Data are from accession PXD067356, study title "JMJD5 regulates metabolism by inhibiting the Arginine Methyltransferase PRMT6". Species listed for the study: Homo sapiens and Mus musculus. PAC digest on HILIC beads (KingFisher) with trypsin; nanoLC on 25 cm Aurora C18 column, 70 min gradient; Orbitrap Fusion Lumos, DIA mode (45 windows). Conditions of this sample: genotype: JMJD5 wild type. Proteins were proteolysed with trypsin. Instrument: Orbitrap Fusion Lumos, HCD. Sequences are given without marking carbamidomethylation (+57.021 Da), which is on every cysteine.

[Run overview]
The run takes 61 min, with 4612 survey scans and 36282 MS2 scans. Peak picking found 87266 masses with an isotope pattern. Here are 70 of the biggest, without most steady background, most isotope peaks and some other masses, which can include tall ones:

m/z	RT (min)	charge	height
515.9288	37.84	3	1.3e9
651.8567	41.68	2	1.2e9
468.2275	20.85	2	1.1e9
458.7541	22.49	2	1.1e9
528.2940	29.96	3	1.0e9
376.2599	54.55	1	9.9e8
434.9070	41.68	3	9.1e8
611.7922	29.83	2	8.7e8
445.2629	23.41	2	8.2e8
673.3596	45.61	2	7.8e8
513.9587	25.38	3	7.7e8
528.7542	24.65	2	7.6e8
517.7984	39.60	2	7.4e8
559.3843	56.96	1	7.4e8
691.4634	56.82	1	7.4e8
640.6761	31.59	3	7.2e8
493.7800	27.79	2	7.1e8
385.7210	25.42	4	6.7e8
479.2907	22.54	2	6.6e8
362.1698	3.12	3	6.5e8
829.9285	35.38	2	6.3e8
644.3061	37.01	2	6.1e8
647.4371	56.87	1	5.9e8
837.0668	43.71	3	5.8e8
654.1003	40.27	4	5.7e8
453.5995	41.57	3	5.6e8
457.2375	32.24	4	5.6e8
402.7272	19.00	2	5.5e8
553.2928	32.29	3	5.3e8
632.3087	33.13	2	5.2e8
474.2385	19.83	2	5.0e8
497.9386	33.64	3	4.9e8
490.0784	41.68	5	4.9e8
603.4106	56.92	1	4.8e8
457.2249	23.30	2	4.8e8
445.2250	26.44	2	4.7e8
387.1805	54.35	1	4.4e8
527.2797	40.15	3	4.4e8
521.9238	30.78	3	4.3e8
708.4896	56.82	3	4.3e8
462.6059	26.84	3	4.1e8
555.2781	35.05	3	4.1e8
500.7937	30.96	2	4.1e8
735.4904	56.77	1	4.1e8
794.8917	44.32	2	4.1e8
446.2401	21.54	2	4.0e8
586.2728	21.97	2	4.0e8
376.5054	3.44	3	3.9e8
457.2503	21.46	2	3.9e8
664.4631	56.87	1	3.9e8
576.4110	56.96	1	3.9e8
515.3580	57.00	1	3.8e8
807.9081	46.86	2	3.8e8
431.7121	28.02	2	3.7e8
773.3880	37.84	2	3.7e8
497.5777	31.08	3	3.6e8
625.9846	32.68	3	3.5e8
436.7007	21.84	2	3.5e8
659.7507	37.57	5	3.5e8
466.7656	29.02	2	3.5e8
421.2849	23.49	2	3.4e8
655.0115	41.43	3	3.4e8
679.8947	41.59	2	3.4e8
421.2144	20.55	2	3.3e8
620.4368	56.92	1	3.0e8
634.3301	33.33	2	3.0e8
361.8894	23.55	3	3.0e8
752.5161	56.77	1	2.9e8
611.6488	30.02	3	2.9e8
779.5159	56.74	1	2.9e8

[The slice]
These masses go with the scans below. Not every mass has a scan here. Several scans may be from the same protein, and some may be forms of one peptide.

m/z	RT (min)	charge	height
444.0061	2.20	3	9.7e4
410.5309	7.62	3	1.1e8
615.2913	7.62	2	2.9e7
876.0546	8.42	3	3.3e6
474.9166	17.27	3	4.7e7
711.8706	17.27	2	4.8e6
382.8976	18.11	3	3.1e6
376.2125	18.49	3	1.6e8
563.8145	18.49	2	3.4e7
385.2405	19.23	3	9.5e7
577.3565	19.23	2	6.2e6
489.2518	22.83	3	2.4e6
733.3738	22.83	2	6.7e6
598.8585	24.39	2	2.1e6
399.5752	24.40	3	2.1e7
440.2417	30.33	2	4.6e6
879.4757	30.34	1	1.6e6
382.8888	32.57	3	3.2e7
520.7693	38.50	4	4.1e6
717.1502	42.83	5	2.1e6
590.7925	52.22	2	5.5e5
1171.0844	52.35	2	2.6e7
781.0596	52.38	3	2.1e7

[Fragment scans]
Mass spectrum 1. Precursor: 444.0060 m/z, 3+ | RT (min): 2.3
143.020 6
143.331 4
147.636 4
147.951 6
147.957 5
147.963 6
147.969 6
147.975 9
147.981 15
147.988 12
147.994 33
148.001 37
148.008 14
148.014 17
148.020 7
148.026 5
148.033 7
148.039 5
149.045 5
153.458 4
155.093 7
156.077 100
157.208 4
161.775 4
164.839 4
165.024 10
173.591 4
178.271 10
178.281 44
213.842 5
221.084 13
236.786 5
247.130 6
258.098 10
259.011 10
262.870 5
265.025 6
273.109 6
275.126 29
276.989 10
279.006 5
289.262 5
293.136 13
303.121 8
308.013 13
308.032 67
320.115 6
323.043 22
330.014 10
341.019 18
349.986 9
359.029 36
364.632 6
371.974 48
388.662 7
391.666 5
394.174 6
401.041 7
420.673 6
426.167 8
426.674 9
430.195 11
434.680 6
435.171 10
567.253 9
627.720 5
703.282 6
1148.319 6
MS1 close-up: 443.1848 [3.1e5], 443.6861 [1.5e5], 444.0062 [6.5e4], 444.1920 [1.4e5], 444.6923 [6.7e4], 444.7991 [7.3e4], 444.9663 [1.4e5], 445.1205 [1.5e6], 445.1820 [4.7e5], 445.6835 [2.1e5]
Proposed sequence: not identified

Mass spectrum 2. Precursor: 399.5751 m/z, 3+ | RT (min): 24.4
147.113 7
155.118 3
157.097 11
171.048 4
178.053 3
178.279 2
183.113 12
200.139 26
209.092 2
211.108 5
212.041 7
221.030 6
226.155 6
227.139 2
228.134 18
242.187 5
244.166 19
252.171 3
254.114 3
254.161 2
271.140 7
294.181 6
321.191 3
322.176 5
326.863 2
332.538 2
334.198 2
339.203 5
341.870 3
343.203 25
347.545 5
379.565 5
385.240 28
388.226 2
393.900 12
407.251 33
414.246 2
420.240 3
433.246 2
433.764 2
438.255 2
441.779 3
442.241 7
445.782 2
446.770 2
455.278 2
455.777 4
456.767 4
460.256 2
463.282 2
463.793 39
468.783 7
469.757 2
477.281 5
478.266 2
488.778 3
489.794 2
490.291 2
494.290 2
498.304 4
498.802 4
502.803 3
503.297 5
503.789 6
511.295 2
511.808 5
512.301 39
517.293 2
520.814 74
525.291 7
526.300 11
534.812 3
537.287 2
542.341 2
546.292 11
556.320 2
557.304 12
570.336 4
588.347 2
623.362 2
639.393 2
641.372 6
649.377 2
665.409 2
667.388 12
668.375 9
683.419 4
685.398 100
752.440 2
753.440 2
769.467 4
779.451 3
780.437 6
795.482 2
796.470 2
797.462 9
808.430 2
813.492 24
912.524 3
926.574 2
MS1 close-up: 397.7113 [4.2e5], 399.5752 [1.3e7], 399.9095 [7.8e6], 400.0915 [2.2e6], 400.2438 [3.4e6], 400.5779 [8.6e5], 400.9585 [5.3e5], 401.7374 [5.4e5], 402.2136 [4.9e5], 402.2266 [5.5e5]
Proposed sequence: [+43.0058]-LNLKPRSTPK
Posterior probability: 0.85
Other candidates: something unlisted (0.15)
From: Eukaryotic translation initiation factor 4B (EIF4B, P23588)
Interpreted peaks:
y1 +K	147.11
y2 +P	244.17
y5 +RST	588.35
y6 +P	685.40
y6++	343.20
y7 +K	813.49
y7++	407.25
y8 +L	926.57
y8++	463.79
y9++ +N	520.81
y9+++	347.55
b1 +[+43.0058]-L	157.10
b2 +N	271.14
b8++	477.28
y2-H2O	226.16
y2-NH3	227.14
y5-H2O	570.34
y6-H2O	667.39
y6-NH3	668.38
y6-H2O++	334.20
y7-H2O	795.48
y7-NH3	796.47
y8-NH3++	455.28
y9-H2O++	511.81
y9-NH3++	512.30
b2-NH3	254.11
b9-NH3++	517.29
precursor-NH3+++	393.90
internal NL-CO	200.14
internal NL	228.13
internal LK	242.19
internal PR	254.16
internal PRST	442.24

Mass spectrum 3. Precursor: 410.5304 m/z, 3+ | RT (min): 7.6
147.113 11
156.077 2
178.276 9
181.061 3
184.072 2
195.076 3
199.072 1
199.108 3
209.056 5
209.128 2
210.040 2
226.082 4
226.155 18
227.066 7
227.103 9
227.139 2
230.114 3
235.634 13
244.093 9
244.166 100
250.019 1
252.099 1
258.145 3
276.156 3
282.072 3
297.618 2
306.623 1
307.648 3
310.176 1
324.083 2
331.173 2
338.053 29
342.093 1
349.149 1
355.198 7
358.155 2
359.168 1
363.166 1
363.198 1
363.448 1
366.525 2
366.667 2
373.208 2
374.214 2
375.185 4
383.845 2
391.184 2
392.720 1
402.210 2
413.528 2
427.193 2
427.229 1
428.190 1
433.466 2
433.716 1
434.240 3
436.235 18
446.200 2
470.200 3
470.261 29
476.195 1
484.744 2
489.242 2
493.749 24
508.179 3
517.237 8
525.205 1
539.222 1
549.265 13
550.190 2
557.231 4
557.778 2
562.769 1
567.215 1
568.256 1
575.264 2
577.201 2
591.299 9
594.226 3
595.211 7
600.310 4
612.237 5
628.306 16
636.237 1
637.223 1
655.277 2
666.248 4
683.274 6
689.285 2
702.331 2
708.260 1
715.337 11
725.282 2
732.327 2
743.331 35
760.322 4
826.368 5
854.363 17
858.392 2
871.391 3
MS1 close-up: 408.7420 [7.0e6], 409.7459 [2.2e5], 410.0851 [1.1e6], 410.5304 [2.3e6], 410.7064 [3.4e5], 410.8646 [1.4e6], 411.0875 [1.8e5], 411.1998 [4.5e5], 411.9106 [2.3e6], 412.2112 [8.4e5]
Proposed sequence: DQDSRSAPEPK
Posterior probability: 0.99
Other candidates: none in contention
From: Eukaryotic translation initiation factor 4B (EIF4B, P23588)
Interpreted peaks:
y1 +K	147.11
y2 +P	244.17
y3 +E	373.21
y4 +P	470.26
y4++	235.63
y7++ +RSA	392.72
y8++ +S	436.24
y9++ +D	493.75
y10++ +Q	557.78
b2 +DQ	244.09
b6	689.29
b7 +A	760.32
y2-H2O	226.16
y2-NH3	227.14
y3-H2O	355.20
y8-H2O++	427.23
y9-H2O++	484.74
y10-NH3++	549.27
b2-H2O	226.08
b2-NH3	227.07
b3-NH3	342.09
a7	732.33
internal PE-CO	199.11
internal PE	227.10
internal SRS	331.17
internal DSR	359.17
internal SRSA	402.21
internal DSRS	446.20

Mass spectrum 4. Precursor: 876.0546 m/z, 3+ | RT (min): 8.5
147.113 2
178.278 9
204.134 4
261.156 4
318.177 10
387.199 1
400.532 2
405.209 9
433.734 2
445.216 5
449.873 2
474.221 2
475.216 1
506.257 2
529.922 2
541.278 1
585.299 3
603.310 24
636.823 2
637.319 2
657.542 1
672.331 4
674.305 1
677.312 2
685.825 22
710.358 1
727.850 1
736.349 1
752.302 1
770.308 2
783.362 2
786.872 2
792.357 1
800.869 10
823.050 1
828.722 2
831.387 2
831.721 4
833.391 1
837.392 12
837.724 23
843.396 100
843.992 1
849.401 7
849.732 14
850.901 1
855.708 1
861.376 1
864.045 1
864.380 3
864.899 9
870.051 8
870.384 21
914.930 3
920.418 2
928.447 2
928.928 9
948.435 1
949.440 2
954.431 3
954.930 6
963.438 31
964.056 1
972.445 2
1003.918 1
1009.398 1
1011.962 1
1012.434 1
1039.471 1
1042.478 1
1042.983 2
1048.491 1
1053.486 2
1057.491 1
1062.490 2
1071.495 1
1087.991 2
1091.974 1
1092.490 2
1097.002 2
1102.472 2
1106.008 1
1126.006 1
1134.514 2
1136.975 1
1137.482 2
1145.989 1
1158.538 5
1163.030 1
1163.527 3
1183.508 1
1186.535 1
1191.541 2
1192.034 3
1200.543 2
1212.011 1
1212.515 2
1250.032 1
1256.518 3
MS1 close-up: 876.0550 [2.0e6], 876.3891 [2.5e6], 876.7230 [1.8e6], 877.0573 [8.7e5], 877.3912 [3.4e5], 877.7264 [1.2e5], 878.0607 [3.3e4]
Proposed sequence: RSSNPPARSQSSDTEQQS[+79.9663]PTSGGGK
Posterior probability: 0.99
Other candidates: none in contention
From: Eukaryotic translation initiation factor 4B (EIF4B, P23588)
Interpreted peaks:
y1 +K	147.11
y2 +G	204.13
y3 +G	261.16
y4 +G	318.18
y5 +S	405.21
y6 +T	506.26
y7 +P	603.31
y8 +S[+79.9663]	770.31
y12	1256.52
b4	445.22
b7 +PPA	710.36
b8++ +R	433.73
b10++ +SQ	541.28
b13++ +SSD	685.83
b14++ +T	736.35
b15++ +E	800.87
b16++ +Q	864.90
b17++ +Q	928.93
b18++ +S[+79.9663]	1012.43
b22++	1183.51
b23++ +G	1212.01
y5-H2O	387.20
y7-H2O	585.30
y8-H3PO4	672.33
y8-H2O	752.30
y10-H3PO4	928.45
y10-NH3	1009.40
y11-H3PO4	1057.49
y12-H3PO4	1158.54
y21-H3PO4++	1042.48
y24-H3PO4++	1186.54
b13-NH3++	677.31
b15-NH3++	792.36
b17-NH3++	920.42
b18-H3PO4++	963.44
b18-NH3++	1003.92
b19-H3PO4++	1011.96
b20-H3PO4++	1062.49
b20-H2O++	1102.47
b21-H3PO4++	1106.01
b21-H2O++	1145.99
b22-H3PO4++	1134.51
b23-H3PO4++	1163.03
b24-H3PO4++	1191.54
precursor-H3PO4+++	843.40
precursor-H2O+++	870.05
precursor-NH3+++	870.38
y21-H3PO4++ iso1	1042.98
b23-H3PO4++ iso1	1163.53
b24-H3PO4++ iso1	1192.03
b23++ iso1	1212.52

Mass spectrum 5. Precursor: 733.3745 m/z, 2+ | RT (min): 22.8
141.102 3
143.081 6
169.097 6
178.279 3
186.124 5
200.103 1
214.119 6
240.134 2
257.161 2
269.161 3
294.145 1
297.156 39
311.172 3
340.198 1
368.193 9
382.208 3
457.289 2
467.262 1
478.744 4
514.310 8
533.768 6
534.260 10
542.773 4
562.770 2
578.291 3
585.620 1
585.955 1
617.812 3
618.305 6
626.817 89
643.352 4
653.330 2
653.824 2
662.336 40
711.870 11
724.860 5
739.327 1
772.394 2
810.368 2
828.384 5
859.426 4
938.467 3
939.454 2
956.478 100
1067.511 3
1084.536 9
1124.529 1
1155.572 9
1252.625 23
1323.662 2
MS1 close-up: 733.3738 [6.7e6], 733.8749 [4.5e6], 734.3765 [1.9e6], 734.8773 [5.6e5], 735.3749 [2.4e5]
Proposed sequence: [+43.0058]-VAPAQPSEEGPGRK
Posterior probability: 0.85
Other candidates: something unlisted (0.15)
From: Eukaryotic translation initiation factor 4B (EIF4B, P23588)
Interpreted peaks:
y4	457.29
y5 +G	514.31
y6 +E	643.35
y7 +E	772.39
y8 +S	859.43
y9 +P	956.48
y9++	478.74
y10 +Q	1084.54
y10++	542.77
y11 +A	1155.57
y11++	578.29
y12 +P	1252.63
y12++	626.82
y13 +A	1323.66
y13++	662.34
b1 +[+43.0058]-V	143.08
b2 +A	214.12
b3 +P	311.17
b4 +A	382.21
y9-H2O	938.47
y9-NH3	939.45
y10-NH3	1067.51
y10-H2O++	533.77
y10-NH3++	534.26
y12-H2O++	617.81
y12-NH3++	618.31
y13-H2O++	653.33
y13-NH3++	653.82
a2	186.12
precursor-NH3++	724.86
internal AP-CO	141.10
internal AP	169.10
internal AQ	200.10
internal APA	240.13
internal PAQ	297.16
internal APAQ	368.19

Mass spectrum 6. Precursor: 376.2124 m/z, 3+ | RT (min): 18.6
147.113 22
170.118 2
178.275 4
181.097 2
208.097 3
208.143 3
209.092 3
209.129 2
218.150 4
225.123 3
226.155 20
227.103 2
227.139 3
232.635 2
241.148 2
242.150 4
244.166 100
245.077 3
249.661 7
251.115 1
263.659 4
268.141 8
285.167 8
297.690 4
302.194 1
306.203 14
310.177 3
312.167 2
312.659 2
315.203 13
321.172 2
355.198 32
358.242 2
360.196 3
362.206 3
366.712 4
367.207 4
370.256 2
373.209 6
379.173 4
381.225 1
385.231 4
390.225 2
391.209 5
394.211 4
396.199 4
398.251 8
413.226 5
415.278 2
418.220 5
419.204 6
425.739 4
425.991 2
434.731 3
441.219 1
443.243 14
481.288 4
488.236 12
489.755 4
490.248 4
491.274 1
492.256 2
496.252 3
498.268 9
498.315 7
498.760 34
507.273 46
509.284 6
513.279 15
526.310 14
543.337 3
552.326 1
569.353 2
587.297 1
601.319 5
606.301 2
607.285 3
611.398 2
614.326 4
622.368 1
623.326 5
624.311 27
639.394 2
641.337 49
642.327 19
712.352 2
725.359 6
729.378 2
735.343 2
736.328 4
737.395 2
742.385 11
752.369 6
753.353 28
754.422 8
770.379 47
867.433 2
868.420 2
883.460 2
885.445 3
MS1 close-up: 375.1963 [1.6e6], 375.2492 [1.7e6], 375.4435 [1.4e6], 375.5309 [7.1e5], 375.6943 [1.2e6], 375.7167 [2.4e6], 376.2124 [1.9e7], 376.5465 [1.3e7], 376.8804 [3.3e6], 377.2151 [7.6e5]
Proposed sequence: LQRQLDEPK
Posterior probability: 0.99
Other candidates: none in contention
From: Eukaryotic translation initiation factor 4B (EIF4B, P23588)
Interpreted peaks:
y1 +K	147.11
y2 +P	244.17
y3 +E	373.21
y4 +D	488.24
y5 +L	601.32
y6 +Q	729.38
y7++ +R	443.24
y8++ +Q	507.27
b2 +LQ	242.15
b3 +R	398.25
b4 +Q	526.31
b4++	263.66
b5 +L	639.39
b6 +D	754.42
b7 +E	883.46
y2-H2O	226.16
y2-NH3	227.14
y3-H2O	355.20
y6-NH3	712.35
y7-NH3++	434.73
y8-H2O++	498.27
y8-NH3++	498.76
b2-NH3	225.12
b3-NH3	381.23
b4-NH3	509.28
b5-NH3	622.37
b6-NH3	737.40
a3	370.26
a4	498.32
a5	611.40
internal EP-H2O	209.09
internal EP	227.10
internal DE	245.08
internal QR	285.17
internal QRQ	413.23
internal RQLD	513.28

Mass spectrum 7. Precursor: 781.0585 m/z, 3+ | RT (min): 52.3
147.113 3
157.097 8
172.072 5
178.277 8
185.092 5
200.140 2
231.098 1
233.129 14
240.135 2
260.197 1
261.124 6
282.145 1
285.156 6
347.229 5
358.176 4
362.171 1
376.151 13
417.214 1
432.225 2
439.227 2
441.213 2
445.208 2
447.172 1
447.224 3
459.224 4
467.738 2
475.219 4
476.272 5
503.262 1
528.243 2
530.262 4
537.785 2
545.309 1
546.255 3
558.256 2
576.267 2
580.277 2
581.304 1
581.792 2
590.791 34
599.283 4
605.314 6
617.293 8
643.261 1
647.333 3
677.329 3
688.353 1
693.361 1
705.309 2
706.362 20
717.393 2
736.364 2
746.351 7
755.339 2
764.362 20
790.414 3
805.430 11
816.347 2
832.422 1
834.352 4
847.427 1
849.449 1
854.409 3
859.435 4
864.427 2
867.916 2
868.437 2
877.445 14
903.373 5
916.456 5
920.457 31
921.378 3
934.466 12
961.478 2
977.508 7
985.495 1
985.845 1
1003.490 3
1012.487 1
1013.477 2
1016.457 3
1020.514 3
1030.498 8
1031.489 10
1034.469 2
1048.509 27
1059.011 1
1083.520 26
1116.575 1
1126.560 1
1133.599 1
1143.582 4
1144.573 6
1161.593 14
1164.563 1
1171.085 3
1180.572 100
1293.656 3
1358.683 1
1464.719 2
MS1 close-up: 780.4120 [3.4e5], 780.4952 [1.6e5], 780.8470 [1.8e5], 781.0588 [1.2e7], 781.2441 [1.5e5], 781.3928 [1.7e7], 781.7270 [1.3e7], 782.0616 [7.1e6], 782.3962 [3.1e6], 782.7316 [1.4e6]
Proposed sequence: SPPYTAFLGNLPYDVTEESIK
Posterior probability: 0.99
Other candidates: none in contention
From: Eukaryotic translation initiation factor 4B (EIF4B, P23588)
Interpreted peaks:
y1 +K	147.11
y2 +I	260.20
y3 +S	347.23
y4 +E	476.27
y5 +E	605.31
y6 +T	706.36
y7 +V	805.43
y8 +D	920.46
y9 +Y	1083.52
y10 +P	1180.57
y10++	590.79
y11 +L	1293.66
y11++	647.33
y13 +GN	1464.72
b2 +SP	185.09
b3 +P	282.15
b4 +Y	445.21
b5 +T	546.26
b6 +A	617.29
b7 +F	764.36
b8 +L	877.45
b9 +G	934.47
b10 +N	1048.51
b11 +L	1161.59
y6-H2O	688.35
b5-H2O	528.24
b6-H2O	599.28
b7-H2O	746.35
b8-H2O	859.44
b9-H2O	916.46
b10-NH3	1031.49
b11-H2O	1143.58
b11-NH3	1144.57
a2	157.10
a4	417.21
a7	736.36
a8	849.45
a10	1020.51
a11	1133.60
precursor++	1171.09
internal GN	172.07
internal TE	231.10
internal PY-CO	233.13
internal PY	261.12
internal LGN	285.16
internal PPY	358.18
internal PYT	362.17
internal PYD	376.15
internal FLGN	432.23
internal TEES	447.17
internal PPYT	459.22
internal PYDV	475.22
internal PPYTA	530.26
internal PYDVT	576.27
internal PYTAF	580.28
internal PPYTAF	677.33
internal PYTAFL	693.36
internal PYDVTE	705.31

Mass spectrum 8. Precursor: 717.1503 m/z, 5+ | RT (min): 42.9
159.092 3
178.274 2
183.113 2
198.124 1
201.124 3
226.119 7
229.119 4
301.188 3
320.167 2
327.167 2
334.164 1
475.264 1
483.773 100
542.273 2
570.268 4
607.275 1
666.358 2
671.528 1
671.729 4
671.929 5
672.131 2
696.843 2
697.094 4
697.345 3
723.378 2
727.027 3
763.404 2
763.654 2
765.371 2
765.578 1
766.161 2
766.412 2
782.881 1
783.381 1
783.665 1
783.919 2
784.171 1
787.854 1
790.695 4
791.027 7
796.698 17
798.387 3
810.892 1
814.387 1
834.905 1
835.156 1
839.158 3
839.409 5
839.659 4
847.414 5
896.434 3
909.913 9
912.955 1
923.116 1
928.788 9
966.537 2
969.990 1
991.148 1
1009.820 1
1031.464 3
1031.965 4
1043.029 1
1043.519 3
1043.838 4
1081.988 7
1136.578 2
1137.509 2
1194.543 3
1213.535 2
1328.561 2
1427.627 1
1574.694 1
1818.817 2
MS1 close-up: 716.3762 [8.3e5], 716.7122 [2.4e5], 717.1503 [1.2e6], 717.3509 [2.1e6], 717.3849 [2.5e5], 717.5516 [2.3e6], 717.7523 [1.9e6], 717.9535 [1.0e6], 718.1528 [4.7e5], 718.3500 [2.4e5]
Proposed sequence: IDPQTGWPFFVDHNSRTTTWNDPRVPSEGPK
Posterior probability: 0.90
Other candidates: none in contention
From: BAG family molecular chaperone regulator 3 (BAG3, O95817)
Interpreted peaks:
y3 +GPK	301.19
y9	966.54
y9++	483.77
y19+++	727.03
y20+++ +D	765.37
y22+++ +FV	847.41
y23+++ +F	896.43
y24+++ +P	928.79
y26+++ +GW	1009.82
y29^5 +PQT	671.53
b2 +ID	229.12
b7	798.39
y9-NH3++	475.26
a2	201.12
internal PQ-CO	198.12
internal PQ	226.12
internal PQT	327.17
internal PQTGW	570.27
internal PRVPSE	666.36
imm W	159.09
y29^5 iso1	671.73
y29^5 iso2	671.93
y29^5 iso3	672.13

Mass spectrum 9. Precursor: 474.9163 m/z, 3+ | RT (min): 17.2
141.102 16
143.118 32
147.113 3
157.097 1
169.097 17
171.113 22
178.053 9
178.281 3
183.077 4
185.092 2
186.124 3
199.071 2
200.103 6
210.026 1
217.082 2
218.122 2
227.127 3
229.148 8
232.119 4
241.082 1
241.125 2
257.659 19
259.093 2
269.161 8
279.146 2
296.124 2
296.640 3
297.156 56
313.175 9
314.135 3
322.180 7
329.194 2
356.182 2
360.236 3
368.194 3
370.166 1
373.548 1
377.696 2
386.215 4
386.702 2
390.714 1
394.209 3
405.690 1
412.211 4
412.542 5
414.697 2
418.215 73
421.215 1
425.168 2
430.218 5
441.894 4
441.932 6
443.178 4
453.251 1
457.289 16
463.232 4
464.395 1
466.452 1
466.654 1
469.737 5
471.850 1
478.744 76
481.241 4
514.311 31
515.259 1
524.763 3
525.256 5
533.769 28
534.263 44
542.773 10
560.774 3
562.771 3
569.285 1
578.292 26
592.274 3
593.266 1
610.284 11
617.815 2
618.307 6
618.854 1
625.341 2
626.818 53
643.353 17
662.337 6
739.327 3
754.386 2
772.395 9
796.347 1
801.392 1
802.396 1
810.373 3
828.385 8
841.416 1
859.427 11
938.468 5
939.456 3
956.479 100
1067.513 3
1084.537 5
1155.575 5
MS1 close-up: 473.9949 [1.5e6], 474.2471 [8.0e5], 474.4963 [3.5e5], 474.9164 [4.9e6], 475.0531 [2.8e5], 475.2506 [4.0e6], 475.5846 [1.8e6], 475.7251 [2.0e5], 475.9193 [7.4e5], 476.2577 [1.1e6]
Against scan 5, this peptide measures about 43.01 Da lighter. Recurring here: that scan's y9, y9++, y10, y10++, y11, y11++, y12++ and y13++. Moved by the same mass: scan 5's b2 to 171.11.
Proposed sequence: VAPAQPSEEGPGRK
Posterior probability: 0.99
Other candidates: none in contention
From: Eukaryotic translation initiation factor 4B (EIF4B, P23588)
Interpreted peaks:
y1 +K	147.11
y3 +GR	360.24
y4 +P	457.29
y4++	229.15
y5 +G	514.31
y5++	257.66
y6 +E	643.35
y6++	322.18
y7 +E	772.40
y7++	386.70
y8 +S	859.43
y8++	430.22
y9 +P	956.48
y9++	478.74
y10 +Q	1084.54
y10++	542.77
y11 +A	1155.58
y11++	578.29
y12++ +P	626.82
y12+++	418.22
y13++ +A	662.34
y13+++	441.89
b2 +VA	171.11
y6-H2O	625.34
y6-H2O++	313.18
y7-H2O	754.39
y7-H2O++	377.70
y8-H2O	841.42
y8-H2O++	421.22
y9-H2O	938.47
y9-NH3	939.46
y9-H2O++	469.74
y10-NH3	1067.51
y10-H2O++	533.77
y10-NH3++	534.26
y11-H2O++	569.29
y12-H2O++	617.82
y12-NH3++	618.31
a2	143.12
internal AP-CO	141.10
internal PS-CO	157.10
internal AP	169.10
internal PS	185.09
internal SE-H2O	199.07
internal AQ	200.10
internal SE	217.08
internal EE-H2O	241.08
internal EE	259.09
internal PSE-H2O	296.12
internal PAQ	297.16
internal PSE	314.14
internal APAQ	368.19
internal PAQP	394.21
internal PSEE	443.18
internal PAQPS	481.24
internal PAQPSE	610.28

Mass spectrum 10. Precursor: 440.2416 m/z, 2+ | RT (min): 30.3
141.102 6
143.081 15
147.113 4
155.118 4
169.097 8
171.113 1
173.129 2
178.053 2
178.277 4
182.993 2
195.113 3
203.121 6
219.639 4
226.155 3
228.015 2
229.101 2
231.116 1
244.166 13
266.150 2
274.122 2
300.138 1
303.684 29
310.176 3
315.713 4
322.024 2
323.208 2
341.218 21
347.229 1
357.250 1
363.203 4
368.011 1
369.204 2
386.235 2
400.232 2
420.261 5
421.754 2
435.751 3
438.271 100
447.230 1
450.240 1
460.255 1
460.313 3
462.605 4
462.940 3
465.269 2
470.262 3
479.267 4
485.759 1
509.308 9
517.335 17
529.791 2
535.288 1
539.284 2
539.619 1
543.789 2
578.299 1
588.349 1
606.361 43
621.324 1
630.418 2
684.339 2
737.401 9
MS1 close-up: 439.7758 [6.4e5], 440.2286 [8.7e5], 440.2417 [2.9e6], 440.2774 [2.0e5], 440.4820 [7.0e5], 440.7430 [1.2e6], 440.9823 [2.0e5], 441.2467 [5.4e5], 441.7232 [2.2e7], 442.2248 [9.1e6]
Proposed sequence: [+43.0058]-VMPAPPPK
Posterior probability: 0.90
Other candidates: none in contention
From: Eukaryotic translation initiation factor 4B (EIF4B, P23588)
Interpreted peaks:
y1 +K	147.11
y2 +P	244.17
y3 +P	341.22
y4 +P	438.27
y4++	219.64
y5 +A	509.31
y6 +P	606.36
y6++	303.68
y7 +M	737.40
y7++	369.20
b1 +[+43.0058]-V	143.08
b2 +M	274.12
y2-H2O	226.16
y3-H2O	323.21
y4-H2O	420.26
internal PA-CO	141.10
internal PA	169.10
internal PP	195.11
internal MP	229.10
internal PAP	266.15
internal MPA	300.14
internal PAPP	363.20
internal PAPPP	460.26

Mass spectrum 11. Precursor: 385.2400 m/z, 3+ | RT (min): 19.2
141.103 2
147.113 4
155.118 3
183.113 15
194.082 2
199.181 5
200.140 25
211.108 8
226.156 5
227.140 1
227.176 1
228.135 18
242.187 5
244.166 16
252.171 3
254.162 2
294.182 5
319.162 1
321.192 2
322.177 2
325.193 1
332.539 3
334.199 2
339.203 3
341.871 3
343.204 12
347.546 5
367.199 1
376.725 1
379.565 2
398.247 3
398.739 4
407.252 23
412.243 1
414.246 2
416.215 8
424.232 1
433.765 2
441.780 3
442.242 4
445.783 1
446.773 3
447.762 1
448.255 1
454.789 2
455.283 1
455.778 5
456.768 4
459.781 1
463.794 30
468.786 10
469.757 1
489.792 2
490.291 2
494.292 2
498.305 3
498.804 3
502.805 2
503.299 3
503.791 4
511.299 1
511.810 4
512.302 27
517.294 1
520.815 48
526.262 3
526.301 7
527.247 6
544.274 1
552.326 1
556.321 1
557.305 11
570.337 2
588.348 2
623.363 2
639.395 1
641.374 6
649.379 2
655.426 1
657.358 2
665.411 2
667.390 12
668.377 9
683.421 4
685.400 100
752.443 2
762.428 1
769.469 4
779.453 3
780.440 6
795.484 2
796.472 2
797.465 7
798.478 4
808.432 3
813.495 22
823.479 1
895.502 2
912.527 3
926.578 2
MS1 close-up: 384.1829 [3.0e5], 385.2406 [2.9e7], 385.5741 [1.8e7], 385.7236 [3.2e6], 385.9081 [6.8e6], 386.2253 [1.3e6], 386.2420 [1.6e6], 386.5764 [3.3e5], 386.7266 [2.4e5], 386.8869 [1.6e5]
Compared with scan 2, the neutral mass is about 43.01 Da lighter. Recurring here: that scan's y6, y6++, y7, y7++, y8, y8++, y9++ and y9+++. Shifted by that mass, divided by the ion's charge: that scan's b2 to 228.14, b8++ to 455.78.
Proposed sequence: LNLKPRSTPK
Posterior probability: 0.99
Other candidates: none in contention
From: Eukaryotic translation initiation factor 4B (EIF4B, P23588)
Interpreted peaks:
y1 +K	147.11
y2 +P	244.17
y5 +RST	588.35
y6 +P	685.40
y6++	343.20
y7 +K	813.50
y7++	407.25
y8 +L	926.58
y8++	463.79
y9++ +N	520.82
y9+++	347.55
b2 +LN	228.14
b8++	455.78
y2-NH3	227.14
y5-H2O	570.34
y6-H2O	667.39
y6-NH3	668.38
y6-H2O++	334.20
y7-H2O	795.48
y7-NH3	796.47
y7-H2O++	398.25
y7-NH3++	398.74
y8-H2O++	454.79
y8-NH3++	455.28
y9-H2O++	511.81
y9-NH3++	512.30
b2-NH3	211.11
b4-H2O++	226.16
b8-H2O++	446.77
a2	200.14
precursor-NH3+++	379.57
internal LK	242.19
internal PR	254.16
internal PRST	442.24

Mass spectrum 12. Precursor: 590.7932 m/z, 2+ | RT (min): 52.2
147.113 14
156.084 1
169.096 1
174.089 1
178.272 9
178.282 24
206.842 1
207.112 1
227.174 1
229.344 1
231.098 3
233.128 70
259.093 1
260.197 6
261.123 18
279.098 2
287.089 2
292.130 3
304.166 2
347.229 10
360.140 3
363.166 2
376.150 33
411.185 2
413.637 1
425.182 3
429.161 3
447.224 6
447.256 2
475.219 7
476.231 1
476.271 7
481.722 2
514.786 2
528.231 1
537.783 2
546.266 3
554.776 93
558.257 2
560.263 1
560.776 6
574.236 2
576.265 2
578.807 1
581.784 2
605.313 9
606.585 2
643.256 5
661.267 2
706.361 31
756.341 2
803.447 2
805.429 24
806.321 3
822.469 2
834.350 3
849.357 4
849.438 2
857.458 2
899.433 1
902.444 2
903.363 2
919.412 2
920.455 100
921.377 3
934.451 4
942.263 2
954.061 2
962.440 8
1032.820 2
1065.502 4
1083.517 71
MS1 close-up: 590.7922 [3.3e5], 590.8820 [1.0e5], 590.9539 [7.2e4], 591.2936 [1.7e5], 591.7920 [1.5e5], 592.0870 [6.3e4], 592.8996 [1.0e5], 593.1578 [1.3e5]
Against scan 7, the neutral mass is about 1160.58 Da lighter. The peaks in common include scan 7's y2, y3, y4, y5, y6, y7, y8 and y9.
Proposed sequence: PYDVTEESIK
Posterior probability: 0.99
Other candidates: none in contention
From: Eukaryotic translation initiation factor 4B (EIF4B, P23588)
Interpreted peaks:
y1 +K	147.11
y2 +I	260.20
y3 +S	347.23
y4 +E	476.27
y5 +E	605.31
y6 +T	706.36
y7 +V	805.43
y8 +D	920.46
y9 +Y	1083.52
b2 +PY	261.12
b3 +D	376.15
b4 +V	475.22
b5 +T	576.27
b7 +EE	834.35
b8 +S	921.38
y8-H2O	902.44
y9-H2O	1065.50
b5-H2O	558.26
a2	233.13
a4	447.22
precursor-H2O++	581.78
internal TE	231.10
internal EE	259.09
internal YD	279.10
internal TEE	360.14

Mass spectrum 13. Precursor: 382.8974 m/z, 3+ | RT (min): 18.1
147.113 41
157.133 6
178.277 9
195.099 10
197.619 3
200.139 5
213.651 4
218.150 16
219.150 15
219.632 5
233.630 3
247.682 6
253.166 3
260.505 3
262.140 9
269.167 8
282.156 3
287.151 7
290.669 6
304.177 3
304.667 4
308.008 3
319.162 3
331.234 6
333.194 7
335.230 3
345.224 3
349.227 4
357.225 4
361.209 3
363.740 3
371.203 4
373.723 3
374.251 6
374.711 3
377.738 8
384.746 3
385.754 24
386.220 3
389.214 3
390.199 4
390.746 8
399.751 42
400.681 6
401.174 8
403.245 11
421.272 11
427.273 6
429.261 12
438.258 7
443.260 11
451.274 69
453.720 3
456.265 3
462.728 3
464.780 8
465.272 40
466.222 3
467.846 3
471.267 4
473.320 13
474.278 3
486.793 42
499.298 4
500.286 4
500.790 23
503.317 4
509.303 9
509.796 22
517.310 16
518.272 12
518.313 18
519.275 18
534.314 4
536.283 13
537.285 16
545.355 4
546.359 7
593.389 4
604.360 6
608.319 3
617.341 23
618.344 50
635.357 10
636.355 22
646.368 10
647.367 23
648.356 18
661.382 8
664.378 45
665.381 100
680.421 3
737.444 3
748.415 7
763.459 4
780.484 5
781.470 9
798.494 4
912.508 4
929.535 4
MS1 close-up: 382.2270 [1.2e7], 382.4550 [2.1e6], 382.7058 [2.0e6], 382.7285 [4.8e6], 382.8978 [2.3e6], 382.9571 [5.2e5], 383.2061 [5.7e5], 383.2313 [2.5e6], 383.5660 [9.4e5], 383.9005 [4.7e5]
Proposed sequence: LRRIASTMAK
Posterior probability: 0.99
Other candidates: none in contention
From: Helicase SRCAP (SRCAP, Q6ZRS2)
Interpreted peaks:
y1 +K	147.11
y2 +A	218.15
b3++ +LRR	213.65
b6++ +IAS	349.23
b7 +T	798.49
b7++	399.75
b8 +M	929.54
b8++	465.27
b9++ +A	500.79
y2-H2O	200.14
b2-NH3	253.17
b5-NH3	593.39
b6-NH3	680.42
b7-H2O	780.48
b7-NH3	781.47
b7-H2O++	390.75
b8-NH3	912.51
b8-H2O++	456.27

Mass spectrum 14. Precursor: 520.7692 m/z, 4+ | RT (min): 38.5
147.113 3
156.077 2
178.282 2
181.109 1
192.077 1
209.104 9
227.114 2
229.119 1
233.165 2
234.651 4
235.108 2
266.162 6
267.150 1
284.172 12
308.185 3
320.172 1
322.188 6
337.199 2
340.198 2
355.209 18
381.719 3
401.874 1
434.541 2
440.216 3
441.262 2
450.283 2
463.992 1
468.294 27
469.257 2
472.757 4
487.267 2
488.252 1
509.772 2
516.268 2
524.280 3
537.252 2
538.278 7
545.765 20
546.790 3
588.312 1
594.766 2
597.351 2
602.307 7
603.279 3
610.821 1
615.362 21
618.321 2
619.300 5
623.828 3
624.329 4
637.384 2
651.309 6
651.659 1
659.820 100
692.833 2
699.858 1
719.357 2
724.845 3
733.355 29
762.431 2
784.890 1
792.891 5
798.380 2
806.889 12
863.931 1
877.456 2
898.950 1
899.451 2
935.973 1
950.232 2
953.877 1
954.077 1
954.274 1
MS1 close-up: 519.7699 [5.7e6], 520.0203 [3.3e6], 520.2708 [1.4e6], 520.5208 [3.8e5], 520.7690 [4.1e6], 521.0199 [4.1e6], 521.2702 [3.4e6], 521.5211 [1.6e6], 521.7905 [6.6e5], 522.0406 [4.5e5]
Proposed sequence: LDFRRQQMQDFFLAHK
Posterior probability: 0.99
Other candidates: none in contention
From: Serrate RNA effector molecule homolog (SRRT, Q9BXP5)
Interpreted peaks:
y1 +K	147.11
y2 +H	284.17
y3 +A	355.21
y4 +L	468.29
y4++	234.65
y5 +F	615.36
y5++	308.19
y6 +F	762.43
y6++	381.72
y7 +D	877.46
b2 +LD	229.12
b7++	472.76
b8++ +M	538.28
b9++ +Q	602.31
b9+++	401.87
b10++ +D	659.82
b10+++	440.22
b11++ +F	733.36
b12++ +F	806.89
b14++ +LA	898.95
y2-H2O	266.16
y3-H2O	337.20
y4-H2O	450.28
b10-NH3++	651.31
b11-NH3++	724.85
b12-NH3++	798.38
precursor-H2O++++	516.27
internal AH-CO	181.11
internal AH	209.10
internal LAH	322.19
internal FLAH	469.26
b14++ iso1	899.45

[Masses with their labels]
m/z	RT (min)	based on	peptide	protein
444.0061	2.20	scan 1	unknown	-
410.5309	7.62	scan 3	DQDSRSAPEPK	EIF4B
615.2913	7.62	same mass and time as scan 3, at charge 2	DQDSRSAPEPK	EIF4B
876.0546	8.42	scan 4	RSSNPPARSQSSDTEQQS[+79.9663]PTSGGGK	EIF4B
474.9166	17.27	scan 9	VAPAQPSEEGPGRK	EIF4B
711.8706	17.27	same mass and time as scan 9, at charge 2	VAPAQPSEEGPGRK	EIF4B
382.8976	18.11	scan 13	LRRIASTMAK	SRCAP
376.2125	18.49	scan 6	LQRQLDEPK	EIF4B
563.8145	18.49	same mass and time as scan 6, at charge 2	LQRQLDEPK	EIF4B
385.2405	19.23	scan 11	LNLKPRSTPK	EIF4B
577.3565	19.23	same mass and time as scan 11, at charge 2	LNLKPRSTPK	EIF4B
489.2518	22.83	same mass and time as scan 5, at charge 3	[+43.0058]-VAPAQPSEEGPGRK	EIF4B
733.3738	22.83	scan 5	[+43.0058]-VAPAQPSEEGPGRK	EIF4B
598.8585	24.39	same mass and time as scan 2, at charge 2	[+43.0058]-LNLKPRSTPK	EIF4B
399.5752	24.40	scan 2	[+43.0058]-LNLKPRSTPK	EIF4B
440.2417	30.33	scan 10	[+43.0058]-VMPAPPPK	EIF4B
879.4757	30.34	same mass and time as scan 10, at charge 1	[+43.0058]-VMPAPPPK	EIF4B
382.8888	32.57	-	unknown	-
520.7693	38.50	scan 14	LDFRRQQMQDFFLAHK	SRRT
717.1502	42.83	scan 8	IDPQTGWPFFVDHNSRTTTWNDPRVPSEGPK	BAG3
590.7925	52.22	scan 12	PYDVTEESIK	EIF4B
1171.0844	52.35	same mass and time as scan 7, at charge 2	SPPYTAFLGNLPYDVTEESIK	EIF4B
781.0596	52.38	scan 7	SPPYTAFLGNLPYDVTEESIK	EIF4B

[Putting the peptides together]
- Scans 2, 3, 4, 5, 6, 7, 9, 10, 11 and 12: 8 peptides of Eukaryotic translation initiation factor 4B (EIF4B, P23588). These scans cover residues 93-113, 334-343, 387-395, 473-480, 487-525 and 567-577 of its 611 residues.